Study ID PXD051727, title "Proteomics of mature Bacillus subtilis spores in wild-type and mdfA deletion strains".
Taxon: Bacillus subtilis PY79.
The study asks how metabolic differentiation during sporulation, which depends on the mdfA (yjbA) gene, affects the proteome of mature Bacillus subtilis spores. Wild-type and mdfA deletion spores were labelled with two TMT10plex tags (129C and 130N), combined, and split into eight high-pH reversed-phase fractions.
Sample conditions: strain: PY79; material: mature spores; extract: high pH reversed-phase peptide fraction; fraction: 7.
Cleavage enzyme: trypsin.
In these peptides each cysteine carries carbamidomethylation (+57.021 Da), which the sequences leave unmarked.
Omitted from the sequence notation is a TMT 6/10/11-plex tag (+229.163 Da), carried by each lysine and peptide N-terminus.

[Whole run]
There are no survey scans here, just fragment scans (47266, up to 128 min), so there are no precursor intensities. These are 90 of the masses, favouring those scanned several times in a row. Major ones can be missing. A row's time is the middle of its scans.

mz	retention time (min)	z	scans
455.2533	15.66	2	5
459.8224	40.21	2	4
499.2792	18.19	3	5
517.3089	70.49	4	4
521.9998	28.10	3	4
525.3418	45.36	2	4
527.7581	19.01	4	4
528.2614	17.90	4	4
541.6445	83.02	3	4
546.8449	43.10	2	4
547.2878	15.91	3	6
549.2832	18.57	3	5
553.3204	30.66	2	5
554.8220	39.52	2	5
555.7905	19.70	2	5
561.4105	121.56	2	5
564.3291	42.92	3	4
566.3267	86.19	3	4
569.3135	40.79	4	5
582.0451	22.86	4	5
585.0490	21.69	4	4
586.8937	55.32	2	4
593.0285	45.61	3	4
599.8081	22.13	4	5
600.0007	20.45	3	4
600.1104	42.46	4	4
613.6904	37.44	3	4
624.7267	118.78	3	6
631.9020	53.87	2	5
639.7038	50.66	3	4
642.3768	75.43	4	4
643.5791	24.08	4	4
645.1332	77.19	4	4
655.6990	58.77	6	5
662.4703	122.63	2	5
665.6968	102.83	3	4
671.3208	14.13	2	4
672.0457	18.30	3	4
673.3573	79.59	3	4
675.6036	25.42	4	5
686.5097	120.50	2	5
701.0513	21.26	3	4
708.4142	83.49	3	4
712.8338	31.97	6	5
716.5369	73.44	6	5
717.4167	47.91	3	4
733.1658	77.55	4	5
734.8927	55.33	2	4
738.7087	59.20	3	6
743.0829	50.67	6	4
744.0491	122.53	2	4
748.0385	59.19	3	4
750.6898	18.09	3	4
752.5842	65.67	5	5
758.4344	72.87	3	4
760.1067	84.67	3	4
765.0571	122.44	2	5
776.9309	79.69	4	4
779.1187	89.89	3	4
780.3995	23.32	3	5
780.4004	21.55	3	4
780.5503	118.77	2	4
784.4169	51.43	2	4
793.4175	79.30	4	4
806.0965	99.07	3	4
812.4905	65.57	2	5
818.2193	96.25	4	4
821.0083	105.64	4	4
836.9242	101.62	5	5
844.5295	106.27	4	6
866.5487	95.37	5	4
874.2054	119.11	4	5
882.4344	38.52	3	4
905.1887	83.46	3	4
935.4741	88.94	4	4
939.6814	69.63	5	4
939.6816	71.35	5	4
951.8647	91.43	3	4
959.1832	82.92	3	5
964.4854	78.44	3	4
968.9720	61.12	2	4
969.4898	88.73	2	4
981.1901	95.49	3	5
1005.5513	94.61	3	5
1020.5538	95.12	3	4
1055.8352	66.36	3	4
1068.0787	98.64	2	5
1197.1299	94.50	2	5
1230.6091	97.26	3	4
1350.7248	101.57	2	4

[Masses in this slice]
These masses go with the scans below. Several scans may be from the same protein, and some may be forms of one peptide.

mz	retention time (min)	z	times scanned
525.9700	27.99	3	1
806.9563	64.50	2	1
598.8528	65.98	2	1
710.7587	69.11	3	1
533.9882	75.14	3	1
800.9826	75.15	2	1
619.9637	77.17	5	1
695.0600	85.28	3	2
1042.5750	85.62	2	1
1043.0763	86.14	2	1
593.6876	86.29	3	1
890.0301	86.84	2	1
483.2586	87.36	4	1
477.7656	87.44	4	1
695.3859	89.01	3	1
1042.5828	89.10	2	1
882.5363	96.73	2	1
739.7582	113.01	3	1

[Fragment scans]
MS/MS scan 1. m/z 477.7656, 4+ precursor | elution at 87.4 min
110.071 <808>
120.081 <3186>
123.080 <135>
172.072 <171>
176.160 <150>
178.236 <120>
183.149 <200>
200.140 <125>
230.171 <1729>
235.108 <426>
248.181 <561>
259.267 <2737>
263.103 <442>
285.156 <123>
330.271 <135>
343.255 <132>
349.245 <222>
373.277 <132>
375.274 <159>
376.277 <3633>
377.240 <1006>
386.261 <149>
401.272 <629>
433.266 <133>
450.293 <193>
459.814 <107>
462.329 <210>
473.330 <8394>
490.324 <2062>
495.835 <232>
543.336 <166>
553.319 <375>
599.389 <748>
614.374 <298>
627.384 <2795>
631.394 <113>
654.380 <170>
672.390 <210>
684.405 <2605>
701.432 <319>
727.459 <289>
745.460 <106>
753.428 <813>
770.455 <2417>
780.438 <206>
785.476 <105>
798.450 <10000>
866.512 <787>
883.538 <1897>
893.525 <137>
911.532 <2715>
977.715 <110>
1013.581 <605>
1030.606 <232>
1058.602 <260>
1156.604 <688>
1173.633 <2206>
Explained peaks: y1 (376.28) | y2 (473.33) | b1 (377.24) | b2 (490.32) | b3 (627.38) | b4 (684.41) | b5 (798.45) | b6 (911.53) | b7 (1058.60) | b8 (1173.63) | b5-H2O (780.44) | b6-H2O (893.53) | b8-NH3 (1156.60) | a1 (349.25) | a2 (462.33) | a3 (599.39) | a5 (770.46) | a6 (883.54) | a7 (1030.61) | int(GN) (172.07) | int(FD-CO) (235.11) | int(FD) (263.10) | int(GNL) (285.16) | Imm-H (110.07) | Imm-F (120.08) | tag ion (230.17)
First choice: FLHGNLFDFDPK
Reliability: 0.99
Source protein: Isoleucine--tRNA ligase (ileS, Q45477)

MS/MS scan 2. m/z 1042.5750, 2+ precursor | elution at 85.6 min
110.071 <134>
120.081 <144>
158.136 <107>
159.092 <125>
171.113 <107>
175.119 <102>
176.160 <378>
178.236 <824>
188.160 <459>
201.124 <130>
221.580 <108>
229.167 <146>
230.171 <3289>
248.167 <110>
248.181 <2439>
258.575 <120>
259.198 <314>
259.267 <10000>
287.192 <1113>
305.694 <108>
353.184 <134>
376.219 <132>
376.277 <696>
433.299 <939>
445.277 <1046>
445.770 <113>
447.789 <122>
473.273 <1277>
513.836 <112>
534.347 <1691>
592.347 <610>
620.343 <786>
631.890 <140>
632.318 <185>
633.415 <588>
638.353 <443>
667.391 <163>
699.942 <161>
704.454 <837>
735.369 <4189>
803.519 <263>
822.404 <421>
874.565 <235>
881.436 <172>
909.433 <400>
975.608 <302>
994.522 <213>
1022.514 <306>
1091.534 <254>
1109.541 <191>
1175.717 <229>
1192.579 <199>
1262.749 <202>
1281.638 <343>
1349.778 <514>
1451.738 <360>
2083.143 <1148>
Explained peaks: y1 (376.28) | y2 (433.30) | y3 (534.35) | y4 (633.42) | y5 (704.45) | y6 (803.52) | y7 (874.57) | y8 (975.61) | y10 (1175.72) | y11 (1262.75) | y11²⁺ (631.89) | y12 (1349.78) | b1 (287.19) | b2 (473.27) | b3 (620.34) | b4 (735.37) | b5 (822.40) | b6 (909.43) | b7 (1022.51) | b8 (1109.54) | b10 (1281.64) | b12 (1451.74) | b8-H2O (1091.53) | b9-H2O (1192.58) | a1 (259.20) | a2 (445.28) | a3 (592.35) | a6 (881.44) | a7 (994.52) | int(AV) (171.11) | int(SL) (201.12) | Imm-F (120.08) | Imm-W (159.09) | tag ion (230.17)
First choice: GWFN(+0.98)SSLSTAVAVTGK
Reliability: 0.99
Source protein: Isoleucine--tRNA ligase (ileS, Q45477)

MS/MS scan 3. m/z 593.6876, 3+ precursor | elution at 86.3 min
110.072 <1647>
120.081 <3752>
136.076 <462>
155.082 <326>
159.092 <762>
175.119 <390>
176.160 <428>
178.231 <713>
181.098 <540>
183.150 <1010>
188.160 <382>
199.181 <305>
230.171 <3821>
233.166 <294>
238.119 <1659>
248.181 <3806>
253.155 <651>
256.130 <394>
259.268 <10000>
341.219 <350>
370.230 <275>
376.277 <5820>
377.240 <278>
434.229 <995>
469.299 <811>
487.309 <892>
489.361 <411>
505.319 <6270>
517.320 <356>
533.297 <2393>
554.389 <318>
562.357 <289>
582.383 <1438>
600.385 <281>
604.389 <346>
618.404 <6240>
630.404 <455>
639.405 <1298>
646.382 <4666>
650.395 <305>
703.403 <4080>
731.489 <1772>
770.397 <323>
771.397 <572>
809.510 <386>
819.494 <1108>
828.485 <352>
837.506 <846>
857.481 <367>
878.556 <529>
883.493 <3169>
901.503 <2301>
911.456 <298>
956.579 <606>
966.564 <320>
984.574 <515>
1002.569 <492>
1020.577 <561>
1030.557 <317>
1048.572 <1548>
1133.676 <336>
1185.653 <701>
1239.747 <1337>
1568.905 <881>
Explained peaks: y1 (376.28) | y2 (505.32) | y3 (618.40) | y4 (731.49) | y5 (878.56) | y8 (1133.68) | b2 (434.23) | b3 (533.30) | b4 (646.38) | b5 (703.40) | b7 (901.50) | b8 (1048.57) | y2-H2O (487.31) | b2-CH4SO (370.23) | b3-CH4SO (469.30) | b4-CH4SO (582.38) | b5-CH4SO (639.41) | b7-CH4SO (837.51) | b7-H2O (883.49) | b8-CH4SO (984.57) | b8-H2O (1030.56) | a8 (1020.58) | int(GP) (155.08) | int(GPT-H2O) (238.12) | int(GPT) (256.13) | Imm-F (120.08) | tag ion (230.17)
First choice: GM(+15.99)VIGPTFLLEK
Reliability: 0.99
Source protein: Cyclic pyranopterin monophosphate synthase (moaC, O05520)

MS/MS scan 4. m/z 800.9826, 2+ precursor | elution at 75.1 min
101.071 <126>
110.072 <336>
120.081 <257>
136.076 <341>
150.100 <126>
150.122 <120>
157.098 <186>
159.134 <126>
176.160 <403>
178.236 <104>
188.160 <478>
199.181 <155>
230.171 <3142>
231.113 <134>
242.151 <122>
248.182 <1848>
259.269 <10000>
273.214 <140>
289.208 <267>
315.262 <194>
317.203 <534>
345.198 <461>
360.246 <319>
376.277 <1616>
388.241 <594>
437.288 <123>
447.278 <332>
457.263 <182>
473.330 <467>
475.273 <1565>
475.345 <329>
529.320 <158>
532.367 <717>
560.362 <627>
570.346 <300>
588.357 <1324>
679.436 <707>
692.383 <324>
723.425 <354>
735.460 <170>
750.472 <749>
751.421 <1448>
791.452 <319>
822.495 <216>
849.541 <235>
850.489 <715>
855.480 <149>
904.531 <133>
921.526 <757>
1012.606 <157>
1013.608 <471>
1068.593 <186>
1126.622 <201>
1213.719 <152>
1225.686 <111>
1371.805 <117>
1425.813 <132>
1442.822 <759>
Explained peaks: y1 (376.28) | y2 (475.35) | y3 (532.37) | y4 (679.44) | y5 (750.47) | y6 (849.54) | y7 (1012.61) | b1 (317.20) | b2 (388.24) | b3 (475.27) | b4 (588.36) | b5 (751.42) | b6 (850.49) | b7 (921.53) | b8 (1068.59) | b3-H2O (457.26) | b4-H2O (570.35) | a1 (289.21) | a2 (360.25) | a3 (447.28) | a4 (560.36) | a5 (723.43) | a6 (822.50) | Imm-F (120.08) | Imm-Y (136.08) | tag ion (230.17) | y7 13C (1013.61)
First choice: SASIYVAFGVK selected as M+1
Reliability: 0.99
Source protein: Isoleucine--tRNA ligase (ileS, Q45477)

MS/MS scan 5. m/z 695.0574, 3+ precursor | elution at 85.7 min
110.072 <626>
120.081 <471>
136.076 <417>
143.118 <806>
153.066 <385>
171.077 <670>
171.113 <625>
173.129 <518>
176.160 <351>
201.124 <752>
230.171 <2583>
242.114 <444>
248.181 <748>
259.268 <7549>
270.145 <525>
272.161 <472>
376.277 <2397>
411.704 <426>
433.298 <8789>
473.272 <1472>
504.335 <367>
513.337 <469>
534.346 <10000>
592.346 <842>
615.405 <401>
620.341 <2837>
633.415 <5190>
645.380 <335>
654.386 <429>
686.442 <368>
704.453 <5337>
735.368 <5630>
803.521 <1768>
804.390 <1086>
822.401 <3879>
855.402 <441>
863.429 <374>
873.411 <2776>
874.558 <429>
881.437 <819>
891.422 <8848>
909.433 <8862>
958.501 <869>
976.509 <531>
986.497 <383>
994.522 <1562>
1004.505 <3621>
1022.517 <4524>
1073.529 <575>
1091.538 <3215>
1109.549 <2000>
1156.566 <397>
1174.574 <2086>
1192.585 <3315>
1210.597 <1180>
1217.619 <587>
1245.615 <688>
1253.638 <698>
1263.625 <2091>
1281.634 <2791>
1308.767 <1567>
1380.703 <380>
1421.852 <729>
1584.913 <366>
Compared with scan 2, the neutral mass is about 0.99 Da lighter. Shared peaks include scan 2's b3, y1, y2, y3, y4, y5, y6 and y7.
Explained peaks: y1 (376.28) | y2 (433.30) | y3 (534.35) | y4 (633.42) | y5 (704.45) | y6 (803.52) | y7 (874.56) | b2 (473.27) | b3 (620.34) | y4-H2O (615.41) | y5-H2O (686.44) | b5-NH3 (804.39) | b6-NH3 (891.42) | b7-NH3 (1004.51) | b8-NH3 (1091.54) | b9-NH3 (1192.59) | b10-NH3 (1263.63) | a3 (592.35) | int(AV-CO) (143.12) | int(AV) (171.11) | int(SL-CO) (173.13) | int(SL) (201.12) | int(TAV) (272.16) | Imm-F (120.08) | tag ion (230.17)
First choice: GWFNSSLSTAVAVTGK
Reliability: 0.98
Source protein: Isoleucine--tRNA ligase (ileS, Q45477)

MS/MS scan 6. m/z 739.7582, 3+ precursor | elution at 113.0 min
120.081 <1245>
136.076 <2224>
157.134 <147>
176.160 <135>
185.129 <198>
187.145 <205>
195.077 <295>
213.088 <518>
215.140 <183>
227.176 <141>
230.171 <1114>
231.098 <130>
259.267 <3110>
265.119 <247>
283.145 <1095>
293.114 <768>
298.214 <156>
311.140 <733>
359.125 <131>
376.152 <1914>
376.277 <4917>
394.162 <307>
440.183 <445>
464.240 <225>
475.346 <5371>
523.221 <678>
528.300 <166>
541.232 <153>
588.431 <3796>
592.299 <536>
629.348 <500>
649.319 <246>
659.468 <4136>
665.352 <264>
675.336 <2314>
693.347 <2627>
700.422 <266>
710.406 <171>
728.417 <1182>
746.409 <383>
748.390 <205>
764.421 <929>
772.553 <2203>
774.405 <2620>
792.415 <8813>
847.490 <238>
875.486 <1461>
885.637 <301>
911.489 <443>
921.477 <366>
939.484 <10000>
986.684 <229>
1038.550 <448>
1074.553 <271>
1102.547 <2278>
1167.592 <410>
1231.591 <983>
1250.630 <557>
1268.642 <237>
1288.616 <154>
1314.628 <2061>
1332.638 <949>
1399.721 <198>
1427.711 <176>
Explained peaks: y1 (376.28) | y2 (475.35) | y3 (588.43) | y4 (659.47) | y5 (772.55) | y6 (885.64) | y7 (986.68) | b2 (464.24) | b3 (592.30) | b4 (693.35) | b5 (792.42) | b6 (939.48) | b7 (1102.55) | b8 (1231.59) | b9 (1332.64) | b3-CH4SO (528.30) | b4-CH4SO (629.35) | b4-H2O (675.34) | b5-CH4SO (728.42) | b5-H2O (774.41) | b6-CH4SO (875.49) | b6-H2O (921.48) | b7-CH4SO (1038.55) | b8-CH4SO (1167.59) | b9-CH4SO (1268.64) | b9-H2O (1314.63) | b10-H2O (1427.71) | a4 (665.35) | a5 (764.42) | a6 (911.49) | a7 (1074.55) | int(LA-CO) (157.13) | int(LA) (185.13) | int(TL-CO) (187.15) | int(ET-H2O) (213.09) | int(TL) (215.14) | int(LL) (227.18) | int(ET) (231.10) | int(YE-CO) (265.12) | int(FY-CO) (283.15) | int(YE) (293.11) | int(LLA) (298.21) | int(FY) (311.14) | int(YET-H2O) (376.15) | int(YET) (394.16) | int(FYE) (440.18) | int(FYET) (541.23) | Imm-F (120.08) | Imm-Y (136.08) | tag ion (230.17)
First choice: SM(+15.99)QTVFYETLLALVK
Reliability: 0.99
Source protein: Isoleucine--tRNA ligase (ileS, Q45477)

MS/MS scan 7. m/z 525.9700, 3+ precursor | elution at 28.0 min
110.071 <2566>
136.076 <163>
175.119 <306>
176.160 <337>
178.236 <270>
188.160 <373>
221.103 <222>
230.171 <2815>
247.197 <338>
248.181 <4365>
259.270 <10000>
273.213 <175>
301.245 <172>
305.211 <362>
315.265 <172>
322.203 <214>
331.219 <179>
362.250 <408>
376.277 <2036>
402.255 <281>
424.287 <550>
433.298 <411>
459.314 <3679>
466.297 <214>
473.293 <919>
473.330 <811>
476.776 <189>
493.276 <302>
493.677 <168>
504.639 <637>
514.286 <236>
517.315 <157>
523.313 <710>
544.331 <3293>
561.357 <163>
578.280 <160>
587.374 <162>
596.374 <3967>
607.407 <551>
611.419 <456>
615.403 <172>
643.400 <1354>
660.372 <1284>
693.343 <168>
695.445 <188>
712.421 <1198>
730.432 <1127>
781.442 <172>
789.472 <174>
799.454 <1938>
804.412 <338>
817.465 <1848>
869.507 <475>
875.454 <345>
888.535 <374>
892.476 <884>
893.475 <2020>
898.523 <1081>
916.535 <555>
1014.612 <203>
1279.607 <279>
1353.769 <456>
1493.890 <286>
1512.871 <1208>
Explained peaks: y1 (376.28) | y2 (523.31) | y3 (660.37) | b1 (331.22) | b2 (402.26) | b3 (473.29) | b4 (544.33) | b5 (643.40) | b6 (730.43) | b7 (817.47) | b8 (916.54) | y2-CH4SO (459.31) | y3-CH4SO (596.37) | y4-CH4SO (695.45) | y6-CH4SO (869.51) | b6-H2O (712.42) | b7-H2O (799.45) | b8-H2O (898.52) | a5 (615.40) | a7 (789.47) | a8 (888.54) | precursor-CH4SO³⁺ (504.64) | Imm-H (110.07) | tag ion (230.17)
First choice: TAAAVSSVHM(+15.99)K
Reliability: 0.99
Source protein: Cyclic pyranopterin monophosphate synthase (moaC, O05520)

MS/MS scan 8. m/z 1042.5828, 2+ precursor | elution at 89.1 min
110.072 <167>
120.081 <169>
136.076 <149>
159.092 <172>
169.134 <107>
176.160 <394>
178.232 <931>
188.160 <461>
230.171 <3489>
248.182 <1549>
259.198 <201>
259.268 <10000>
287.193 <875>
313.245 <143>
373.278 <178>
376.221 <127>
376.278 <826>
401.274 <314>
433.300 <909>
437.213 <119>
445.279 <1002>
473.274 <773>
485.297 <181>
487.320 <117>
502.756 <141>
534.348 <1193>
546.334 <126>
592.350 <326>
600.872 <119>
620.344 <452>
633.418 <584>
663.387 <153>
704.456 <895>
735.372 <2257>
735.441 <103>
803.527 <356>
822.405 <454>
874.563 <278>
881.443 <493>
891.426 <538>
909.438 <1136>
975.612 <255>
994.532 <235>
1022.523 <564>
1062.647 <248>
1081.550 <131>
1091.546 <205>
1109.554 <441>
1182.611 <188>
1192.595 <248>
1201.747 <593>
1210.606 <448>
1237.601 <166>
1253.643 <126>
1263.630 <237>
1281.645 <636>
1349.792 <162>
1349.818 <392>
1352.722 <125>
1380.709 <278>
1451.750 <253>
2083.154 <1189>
The same precursor as scan 2, but 3 min later. Recurring here: scan 2's y2, y3, y4, y5, y6, y7, y8 and y12.
Explained peaks: y1 (376.28) | y2 (433.30) | y3 (534.35) | y4 (633.42) | y5 (704.46) | y6 (803.53) | y7 (874.56) | y8 (975.61) | y9 (1062.65) | y12 (1349.79) | b1 (287.19) | b2 (473.27) | b3 (620.34) | b4 (735.37) | b5 (822.41) | b6 (909.44) | b7 (1022.52) | b8 (1109.55) | b9 (1210.61) | b10 (1281.65) | b11 (1380.71) | b12 (1451.75) | b6-H2O (891.43) | b8-H2O (1091.55) | b9-H2O (1192.60) | b10-H2O (1263.63) | a1 (259.20) | a2 (445.28) | a3 (592.35) | a6 (881.44) | a7 (994.53) | a9 (1182.61) | a10 (1253.64) | a11 (1352.72) | Imm-F (120.08) | Imm-W (159.09) | tag ion (230.17)
First choice: GWFN(+0.98)SSLSTAVAVTGK
Reliability: 0.90
Source protein: Isoleucine--tRNA ligase (ileS, Q45477)

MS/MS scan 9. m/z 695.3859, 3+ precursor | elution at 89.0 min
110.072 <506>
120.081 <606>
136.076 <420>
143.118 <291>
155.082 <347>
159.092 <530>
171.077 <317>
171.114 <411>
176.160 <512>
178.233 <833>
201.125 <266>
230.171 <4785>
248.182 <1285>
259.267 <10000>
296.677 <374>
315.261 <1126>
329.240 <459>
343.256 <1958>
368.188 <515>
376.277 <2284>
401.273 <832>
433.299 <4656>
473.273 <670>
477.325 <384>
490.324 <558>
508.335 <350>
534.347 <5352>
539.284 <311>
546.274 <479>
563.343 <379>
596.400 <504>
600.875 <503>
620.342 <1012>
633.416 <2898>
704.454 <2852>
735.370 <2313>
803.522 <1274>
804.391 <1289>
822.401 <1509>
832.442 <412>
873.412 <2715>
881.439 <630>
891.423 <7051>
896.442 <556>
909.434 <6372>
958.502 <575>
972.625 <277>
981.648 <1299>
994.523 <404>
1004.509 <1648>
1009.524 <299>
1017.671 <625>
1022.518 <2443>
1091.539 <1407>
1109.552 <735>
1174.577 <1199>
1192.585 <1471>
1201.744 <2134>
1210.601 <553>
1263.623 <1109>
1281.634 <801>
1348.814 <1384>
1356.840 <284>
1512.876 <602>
The same neutral mass as scan 2, in a different charge state, but 3 min later. Shared peaks include scan 2's b8, b10, y1, y2, y3, y4, y5 and y6.
Explained peaks: y1 (376.28) | y2 (433.30) | y3 (534.35) | y4 (633.42) | y5 (704.45) | y6 (803.52) | b2 (473.27) | b3 (620.34) | b4 (735.37) | b5 (822.40) | b6 (909.43) | b7 (1022.52) | b8 (1109.55) | b9 (1210.60) | b10 (1281.63) | b5-H2O (804.39) | b6-H2O (891.42) | b7-H2O (1004.51) | b8-H2O (1091.54) | b9-H2O (1192.59) | b10-H2O (1263.62) | a6 (881.44) | a7 (994.52) | int(AV-CO) (143.12) | int(AV) (171.11) | int(SL) (201.13) | Imm-F (120.08) | Imm-W (159.09) | tag ion (230.17)
First choice: GWFN(+0.98)SSLSTAVAVTGK
Reliability: 0.99
Source protein: Isoleucine--tRNA ligase (ileS, Q45477)

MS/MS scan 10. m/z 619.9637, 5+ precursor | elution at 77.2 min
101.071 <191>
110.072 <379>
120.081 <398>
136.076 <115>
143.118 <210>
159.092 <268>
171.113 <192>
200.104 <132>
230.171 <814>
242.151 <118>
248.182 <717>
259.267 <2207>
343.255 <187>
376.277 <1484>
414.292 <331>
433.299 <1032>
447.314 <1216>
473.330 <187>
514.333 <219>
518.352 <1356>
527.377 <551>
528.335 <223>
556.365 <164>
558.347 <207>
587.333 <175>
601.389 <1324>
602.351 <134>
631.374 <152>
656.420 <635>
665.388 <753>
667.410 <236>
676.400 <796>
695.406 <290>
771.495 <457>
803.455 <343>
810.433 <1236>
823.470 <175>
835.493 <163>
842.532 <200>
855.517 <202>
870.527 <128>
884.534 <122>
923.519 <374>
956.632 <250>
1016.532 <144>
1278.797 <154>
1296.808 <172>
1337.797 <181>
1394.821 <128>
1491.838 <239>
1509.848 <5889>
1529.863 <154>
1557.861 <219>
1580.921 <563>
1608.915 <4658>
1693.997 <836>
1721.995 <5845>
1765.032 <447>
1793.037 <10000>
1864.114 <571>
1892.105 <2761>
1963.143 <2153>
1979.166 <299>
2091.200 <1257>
Explained peaks: y1 (376.28) | y2 (447.31) | y3 (518.35) | y4 (665.39) | y6 (835.49) | b1 (343.26) | b3 (558.35) | b4 (695.41) | b5 (810.43) | b6 (923.52) | b8 (1337.80) | b9 (1394.82) | b10 (1509.85) | b11 (1608.92) | b12 (1722.00) | b13 (1793.04) | b14 (1892.11) | b14³⁺ (631.37) | b15 (1963.14) | b16 (2091.20) | y4-CH4SO (601.39) | y6-CH4SO (771.50) | y7-CH4SO (842.53) | b10-H2O (1491.84) | a4 (667.41) | a11 (1580.92) | a12 (1694.00) | a13 (1765.03) | a14 (1864.11) | int(IG-CO) (143.12) | int(IG) (171.11) | int(AQ) (200.10) | int(AVA) (242.15) | int(GKGD) (587.33) | Imm-Q (101.07) | Imm-H (110.07) | tag ion (230.17)
First choice: IQSHDIGKGDVLAVAQVAGIM(+15.99)AAK
Reliability: 0.99
Source protein: Cyclic pyranopterin monophosphate synthase (moaC, O05520)

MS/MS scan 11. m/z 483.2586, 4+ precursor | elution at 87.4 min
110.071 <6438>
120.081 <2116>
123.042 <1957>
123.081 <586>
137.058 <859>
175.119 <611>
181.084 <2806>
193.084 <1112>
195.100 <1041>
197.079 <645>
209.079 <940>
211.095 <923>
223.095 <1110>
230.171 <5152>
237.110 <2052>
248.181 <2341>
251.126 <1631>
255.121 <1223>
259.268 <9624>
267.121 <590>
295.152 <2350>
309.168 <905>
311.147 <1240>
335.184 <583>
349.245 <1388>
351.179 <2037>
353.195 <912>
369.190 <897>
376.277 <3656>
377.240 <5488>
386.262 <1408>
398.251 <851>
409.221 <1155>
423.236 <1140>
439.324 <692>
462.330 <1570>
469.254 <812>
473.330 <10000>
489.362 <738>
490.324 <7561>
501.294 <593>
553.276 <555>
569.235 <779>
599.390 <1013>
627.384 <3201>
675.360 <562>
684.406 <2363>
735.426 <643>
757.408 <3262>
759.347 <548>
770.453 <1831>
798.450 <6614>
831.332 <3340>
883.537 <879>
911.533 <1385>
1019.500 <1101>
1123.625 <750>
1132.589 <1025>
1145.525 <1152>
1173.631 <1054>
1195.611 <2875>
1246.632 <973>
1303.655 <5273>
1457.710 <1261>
Relative to scan 1, the neutral mass is about 21.97 Da heavier. The peaks in common include that scan's b1, b2, b3, b4, b5, b6, y1 and y2. Moved by the same mass: that scan's b8 to 1195.61.
Explained peaks: y1 (376.28) | y2 (473.33) | y4 (735.43) | y6 (1019.50) | y7 (1132.59) | y8 (1246.63) | y9 (1303.66) | b1 (377.24) | b2 (490.32) | b3 (627.38) | b4 (684.41) | b5 (798.45) | b6 (911.53) | b8 (1195.61) | b10 (1457.71) | a1 (349.25) | a2 (462.33) | a3 (599.39) | a5 (770.45) | a6 (883.54) | Imm-H (110.07) | Imm-F (120.08) | tag ion (230.17)
First choice: FLHGNLFDFDPK and a sodium ion in place of a proton (+21.982 Da), position not fixed by the fragments
Reliability: 0.90
Source protein: Isoleucine--tRNA ligase (ileS, Q45477)

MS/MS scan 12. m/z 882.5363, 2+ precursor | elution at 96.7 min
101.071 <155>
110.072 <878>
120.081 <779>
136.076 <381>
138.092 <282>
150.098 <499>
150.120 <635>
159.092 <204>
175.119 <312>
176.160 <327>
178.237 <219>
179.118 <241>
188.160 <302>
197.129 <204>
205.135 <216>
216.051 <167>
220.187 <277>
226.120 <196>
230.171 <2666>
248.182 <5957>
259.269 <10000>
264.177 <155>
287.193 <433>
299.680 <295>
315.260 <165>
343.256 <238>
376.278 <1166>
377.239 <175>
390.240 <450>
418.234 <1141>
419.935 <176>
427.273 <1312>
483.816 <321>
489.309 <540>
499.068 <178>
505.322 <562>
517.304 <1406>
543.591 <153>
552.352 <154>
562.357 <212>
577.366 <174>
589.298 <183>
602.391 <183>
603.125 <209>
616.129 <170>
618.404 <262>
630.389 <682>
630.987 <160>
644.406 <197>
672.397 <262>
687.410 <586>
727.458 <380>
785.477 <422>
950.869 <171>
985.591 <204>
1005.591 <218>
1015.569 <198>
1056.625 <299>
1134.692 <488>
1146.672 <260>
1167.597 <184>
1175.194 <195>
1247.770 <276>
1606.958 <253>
Explained peaks: y1 (376.28) | y2 (505.32) | y3 (618.40) | b1 (287.19) | b2 (418.23) | b3 (517.30) | b4 (630.39) | b5 (687.41) | a2 (390.24) | a3 (489.31) | a4 (602.39) | Imm-F (120.08) | tag ion (230.17)
First choice: GMVIGPTFLLEK selected as M+1
Reliability: 0.99
Source protein: Cyclic pyranopterin monophosphate synthase (moaC, O05520)

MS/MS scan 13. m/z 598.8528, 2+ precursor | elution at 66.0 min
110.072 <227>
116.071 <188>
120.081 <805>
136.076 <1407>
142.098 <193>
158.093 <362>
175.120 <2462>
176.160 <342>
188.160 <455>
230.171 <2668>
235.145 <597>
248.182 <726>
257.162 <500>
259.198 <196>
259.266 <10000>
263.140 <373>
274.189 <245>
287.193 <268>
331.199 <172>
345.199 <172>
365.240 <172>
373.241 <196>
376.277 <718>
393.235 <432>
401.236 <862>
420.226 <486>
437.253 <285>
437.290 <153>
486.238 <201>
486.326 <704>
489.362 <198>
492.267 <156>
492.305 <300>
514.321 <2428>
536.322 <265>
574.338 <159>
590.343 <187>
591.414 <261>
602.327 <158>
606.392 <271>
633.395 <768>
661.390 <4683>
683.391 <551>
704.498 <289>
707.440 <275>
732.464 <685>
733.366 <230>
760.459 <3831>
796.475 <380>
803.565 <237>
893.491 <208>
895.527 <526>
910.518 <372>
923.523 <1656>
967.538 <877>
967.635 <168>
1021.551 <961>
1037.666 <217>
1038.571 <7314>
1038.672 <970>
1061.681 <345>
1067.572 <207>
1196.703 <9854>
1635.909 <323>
Explained peaks: y1 (175.12) | y2 (274.19) | y3 (437.25) | y4 (536.32) | y5 (683.39) | y6 (796.48) | y7 (910.52) | b1 (287.19) | b2 (401.24) | b3 (514.32) | b4 (661.39) | b5 (760.46) | b6 (923.52) | y1-NH3 (158.09) | y2-NH3 (257.16) | y3-NH3 (420.23) | y7-NH3 (893.49) | a1 (259.20) | a2 (373.24) | a3 (486.33) | a4 (633.40) | a5 (732.46) | a6 (895.53) | precursor-NH3²⁺ (590.34) | precursor (1196.70) | Imm-F (120.08) | Imm-Y (136.08) | tag ion (230.17)
First choice: GNLFVYVR
Reliability: 0.99
Source protein: Uncharacterized protein YjoA (yjoA, O34334)

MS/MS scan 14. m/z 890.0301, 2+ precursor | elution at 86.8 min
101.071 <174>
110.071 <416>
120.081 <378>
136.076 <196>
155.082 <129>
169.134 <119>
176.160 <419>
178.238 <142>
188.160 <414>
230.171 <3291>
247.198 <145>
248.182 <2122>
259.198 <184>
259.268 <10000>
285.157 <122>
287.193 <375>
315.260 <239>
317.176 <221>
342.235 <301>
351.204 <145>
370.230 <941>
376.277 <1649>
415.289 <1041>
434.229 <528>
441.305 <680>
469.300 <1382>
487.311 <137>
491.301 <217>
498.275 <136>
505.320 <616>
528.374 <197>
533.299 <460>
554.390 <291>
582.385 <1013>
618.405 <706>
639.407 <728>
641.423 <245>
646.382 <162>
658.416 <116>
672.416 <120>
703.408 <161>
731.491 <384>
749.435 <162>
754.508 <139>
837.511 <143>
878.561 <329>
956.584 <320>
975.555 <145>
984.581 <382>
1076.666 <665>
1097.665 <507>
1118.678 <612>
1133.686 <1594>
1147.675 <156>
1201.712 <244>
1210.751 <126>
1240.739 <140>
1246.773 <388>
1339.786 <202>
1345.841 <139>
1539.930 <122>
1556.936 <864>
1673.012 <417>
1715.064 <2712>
Same neutral mass as scan 3, in a different charge state. Recurring here: that scan's b4, b5, y1, y2, y3, y4, y5 and y8.
Explained peaks: y1 (376.28) | y2 (505.32) | y3 (618.41) | y4 (731.49) | y5 (878.56) | y7 (1076.67) | y8 (1133.69) | y9 (1246.77) | y10 (1345.84) | b1 (287.19) | b2 (434.23) | b3 (533.30) | b4 (646.38) | b5 (703.41) | y2-H2O (487.31) | b2-CH4SO (370.23) | b3-CH4SO (469.30) | b4-CH4SO (582.39) | b5-CH4SO (639.41) | b7-CH4SO (837.51) | b8-CH4SO (984.58) | b9-CH4SO (1097.67) | b10-CH4SO (1210.75) | b11-CH4SO (1339.79) | a1 (259.20) | Imm-F (120.08) | tag ion (230.17)
First choice: GM(+15.99)VIGPTFLLEK
Reliability: 0.99
Source protein: Cyclic pyranopterin monophosphate synthase (moaC, O05520)

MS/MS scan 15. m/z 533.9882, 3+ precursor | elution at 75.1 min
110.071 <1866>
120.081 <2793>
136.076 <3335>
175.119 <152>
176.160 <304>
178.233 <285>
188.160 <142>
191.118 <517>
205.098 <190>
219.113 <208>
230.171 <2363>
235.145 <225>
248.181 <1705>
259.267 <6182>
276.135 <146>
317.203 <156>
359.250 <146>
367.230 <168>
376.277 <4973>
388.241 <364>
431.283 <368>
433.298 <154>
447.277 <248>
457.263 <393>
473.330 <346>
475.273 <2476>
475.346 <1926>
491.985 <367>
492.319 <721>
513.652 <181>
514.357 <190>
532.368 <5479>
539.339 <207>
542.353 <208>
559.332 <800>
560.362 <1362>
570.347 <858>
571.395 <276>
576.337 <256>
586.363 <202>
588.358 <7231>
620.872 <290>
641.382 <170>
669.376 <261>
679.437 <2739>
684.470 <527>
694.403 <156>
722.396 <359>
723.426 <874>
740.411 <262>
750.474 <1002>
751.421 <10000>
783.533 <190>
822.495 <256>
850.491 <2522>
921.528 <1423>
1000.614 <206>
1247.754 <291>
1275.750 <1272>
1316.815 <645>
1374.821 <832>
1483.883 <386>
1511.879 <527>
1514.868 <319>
Explained peaks: y1 (376.28) | y2 (475.35) | y3 (532.37) | y4 (679.44) | y5 (750.47) | b1 (317.20) | b2 (388.24) | b3 (475.27) | b4 (588.36) | b5 (751.42) | b6 (850.49) | b7 (921.53) | y1-NH3 (359.25) | y3-H2O (514.36) | y5-NH3²⁺ (367.23) | b3-H2O (457.26) | b4-H2O (570.35) | a3 (447.28) | a4 (560.36) | a5 (723.43) | a6 (822.50) | int(AF-CO) (191.12) | int(FG) (205.10) | int(AF) (219.11) | int(AFG) (276.14) | Imm-F (120.08) | Imm-Y (136.08) | tag ion (230.17)
First choice: SASIYVAFGVK
Reliability: 0.99
Source protein: Isoleucine--tRNA ligase (ileS, Q45477)

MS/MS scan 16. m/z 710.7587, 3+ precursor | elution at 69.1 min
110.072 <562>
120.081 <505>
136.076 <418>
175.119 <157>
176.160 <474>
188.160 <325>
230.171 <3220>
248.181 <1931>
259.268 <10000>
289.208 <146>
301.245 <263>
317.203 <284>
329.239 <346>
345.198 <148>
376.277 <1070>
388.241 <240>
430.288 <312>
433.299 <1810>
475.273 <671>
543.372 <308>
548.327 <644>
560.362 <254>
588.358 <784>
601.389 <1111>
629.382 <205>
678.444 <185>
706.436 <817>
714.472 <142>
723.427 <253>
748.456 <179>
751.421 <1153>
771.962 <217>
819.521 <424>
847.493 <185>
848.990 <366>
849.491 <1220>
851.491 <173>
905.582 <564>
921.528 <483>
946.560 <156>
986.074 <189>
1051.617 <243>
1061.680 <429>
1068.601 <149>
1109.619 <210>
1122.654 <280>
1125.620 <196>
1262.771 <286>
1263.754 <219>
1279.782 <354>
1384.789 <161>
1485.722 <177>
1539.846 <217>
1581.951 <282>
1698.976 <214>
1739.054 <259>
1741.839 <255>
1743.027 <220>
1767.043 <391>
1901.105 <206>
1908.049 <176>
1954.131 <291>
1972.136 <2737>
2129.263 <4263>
Explained peaks: y1 (376.28) | y2 (433.30) | y3 (548.33) | y4 (905.58) | y6 (1061.68) | y8 (1279.78) | b1 (317.20) | b2 (388.24) | b3 (475.27) | b4 (588.36) | b5 (751.42) | b7 (921.53) | b8 (1068.60) | b9 (1125.62) | b11 (1581.95) | b12²⁺ (848.99) | a1 (289.21) | a4 (560.36) | a5 (723.43) | precursor (2129.26) | int(GVKD) (629.38) | Imm-F (120.08) | Imm-Y (136.08) | tag ion (230.17) | b12²⁺ 13C (849.49)
First choice: SASIYVAFGVKDGK selected as M+1
Reliability: 0.99
Source protein: Isoleucine--tRNA ligase (ileS, Q45477)

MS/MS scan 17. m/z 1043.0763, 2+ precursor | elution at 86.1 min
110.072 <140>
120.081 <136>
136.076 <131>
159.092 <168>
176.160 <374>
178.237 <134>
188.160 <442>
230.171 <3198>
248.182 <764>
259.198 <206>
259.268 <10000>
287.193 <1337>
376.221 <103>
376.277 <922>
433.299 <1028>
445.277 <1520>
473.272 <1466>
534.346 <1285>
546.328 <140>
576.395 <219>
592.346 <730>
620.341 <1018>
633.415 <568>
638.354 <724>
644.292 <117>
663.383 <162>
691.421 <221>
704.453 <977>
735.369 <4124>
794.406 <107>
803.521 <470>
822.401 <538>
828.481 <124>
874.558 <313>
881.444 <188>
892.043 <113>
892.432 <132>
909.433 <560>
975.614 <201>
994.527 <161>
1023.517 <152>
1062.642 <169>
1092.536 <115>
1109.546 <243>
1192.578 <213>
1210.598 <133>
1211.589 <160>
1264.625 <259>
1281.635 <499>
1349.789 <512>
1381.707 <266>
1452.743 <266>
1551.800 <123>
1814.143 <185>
Explained peaks: y1 (376.28) | y2 (433.30) | y3 (534.35) | y4 (633.42) | y5 (704.45) | y6 (803.52) | y7 (874.56) | y8 (975.61) | y9 (1062.64) | y12 (1349.79) | b1 (287.19) | b2 (473.27) | b3 (620.34) | b4 (735.37) | b5 (822.40) | b6 (909.43) | b8 (1109.55) | b9 (1210.60) | b10 (1281.64) | b9-H2O (1192.58) | a1 (259.20) | a2 (445.28) | a3 (592.35) | a5 (794.41) | a6 (881.44) | Imm-F (120.08) | Imm-W (159.09) | tag ion (230.17)
First choice: GWFN(+0.98)SSLSTAVAVTGK selected as M+1
Reliability: 0.90
Source protein: Isoleucine--tRNA ligase (ileS, Q45477)

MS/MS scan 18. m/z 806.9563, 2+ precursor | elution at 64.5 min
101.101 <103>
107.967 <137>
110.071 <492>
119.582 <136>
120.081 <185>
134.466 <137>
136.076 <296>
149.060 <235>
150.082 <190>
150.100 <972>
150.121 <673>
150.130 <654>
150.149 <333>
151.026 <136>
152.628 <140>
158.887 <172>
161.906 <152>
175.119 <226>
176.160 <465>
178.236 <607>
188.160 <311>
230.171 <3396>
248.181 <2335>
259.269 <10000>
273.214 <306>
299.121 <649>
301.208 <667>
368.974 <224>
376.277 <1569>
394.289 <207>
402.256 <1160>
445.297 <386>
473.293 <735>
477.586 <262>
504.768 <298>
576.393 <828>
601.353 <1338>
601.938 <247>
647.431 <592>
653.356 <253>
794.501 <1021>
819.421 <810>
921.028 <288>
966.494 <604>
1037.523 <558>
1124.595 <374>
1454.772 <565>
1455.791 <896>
Explained peaks: y1 (376.28) | y3 (576.39) | y4 (647.43) | y5 (794.50) | b1 (301.21) | b2 (402.26) | b3 (473.29) | b4 (601.35) | b5 (819.42) | b6 (966.49) | b7 (1037.52) | a1 (273.21) | a3 (445.30) | Imm-F (120.08) | tag ion (230.17)
First choice: ATAQW(+31.99)FASIK
Reliability: 0.90
Source protein: Isoleucine--tRNA ligase (ileS, Q45477)

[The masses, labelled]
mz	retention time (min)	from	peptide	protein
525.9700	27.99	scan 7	TAAAVSSVHM(+15.99)K	moaC
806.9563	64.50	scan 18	ATAQW(+31.99)FASIK	ileS
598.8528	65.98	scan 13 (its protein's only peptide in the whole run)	GNLFVYVR	yjoA (rests on one peptide)
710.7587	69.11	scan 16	SASIYVAFGVKDGK selected as M+1	ileS
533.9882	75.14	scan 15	SASIYVAFGVK	ileS
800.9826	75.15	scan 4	SASIYVAFGVK selected as M+1	ileS
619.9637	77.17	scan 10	IQSHDIGKGDVLAVAQVAGIM(+15.99)AAK	moaC
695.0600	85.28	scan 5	GWFNSSLSTAVAVTGK	ileS
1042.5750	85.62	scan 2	GWFN(+0.98)SSLSTAVAVTGK	ileS
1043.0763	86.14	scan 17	GWFN(+0.98)SSLSTAVAVTGK selected as M+1	ileS
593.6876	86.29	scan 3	GM(+15.99)VIGPTFLLEK	moaC
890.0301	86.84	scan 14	GM(+15.99)VIGPTFLLEK	moaC
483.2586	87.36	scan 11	FLHGNLFDFDPK and a sodium ion in place of a proton (+21.982 Da), position not fixed by the fragments	ileS
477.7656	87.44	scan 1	FLHGNLFDFDPK	ileS
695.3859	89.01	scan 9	GWFN(+0.98)SSLSTAVAVTGK	ileS
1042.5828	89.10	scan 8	GWFN(+0.98)SSLSTAVAVTGK	ileS
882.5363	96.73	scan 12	GMVIGPTFLLEK selected as M+1	moaC
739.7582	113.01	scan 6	SM(+15.99)QTVFYETLLALVK	ileS

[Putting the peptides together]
- Scans 1, 2, 4, 5, 6, 8, 9, 11, 15, 16, 17 and 18: 6 peptides of Isoleucine--tRNA ligase (ileS, Q45477). These scans cover residues 206-219, 407-416, 560-575, 653-664 and 739-753 of its 921 residues.
- Scans 3, 7, 10, 12 and 14: 3 peptides of Cyclic pyranopterin monophosphate synthase (moaC, O05520). These scans cover residues 27-37, 44-67 and 138-149 of its 170 residues.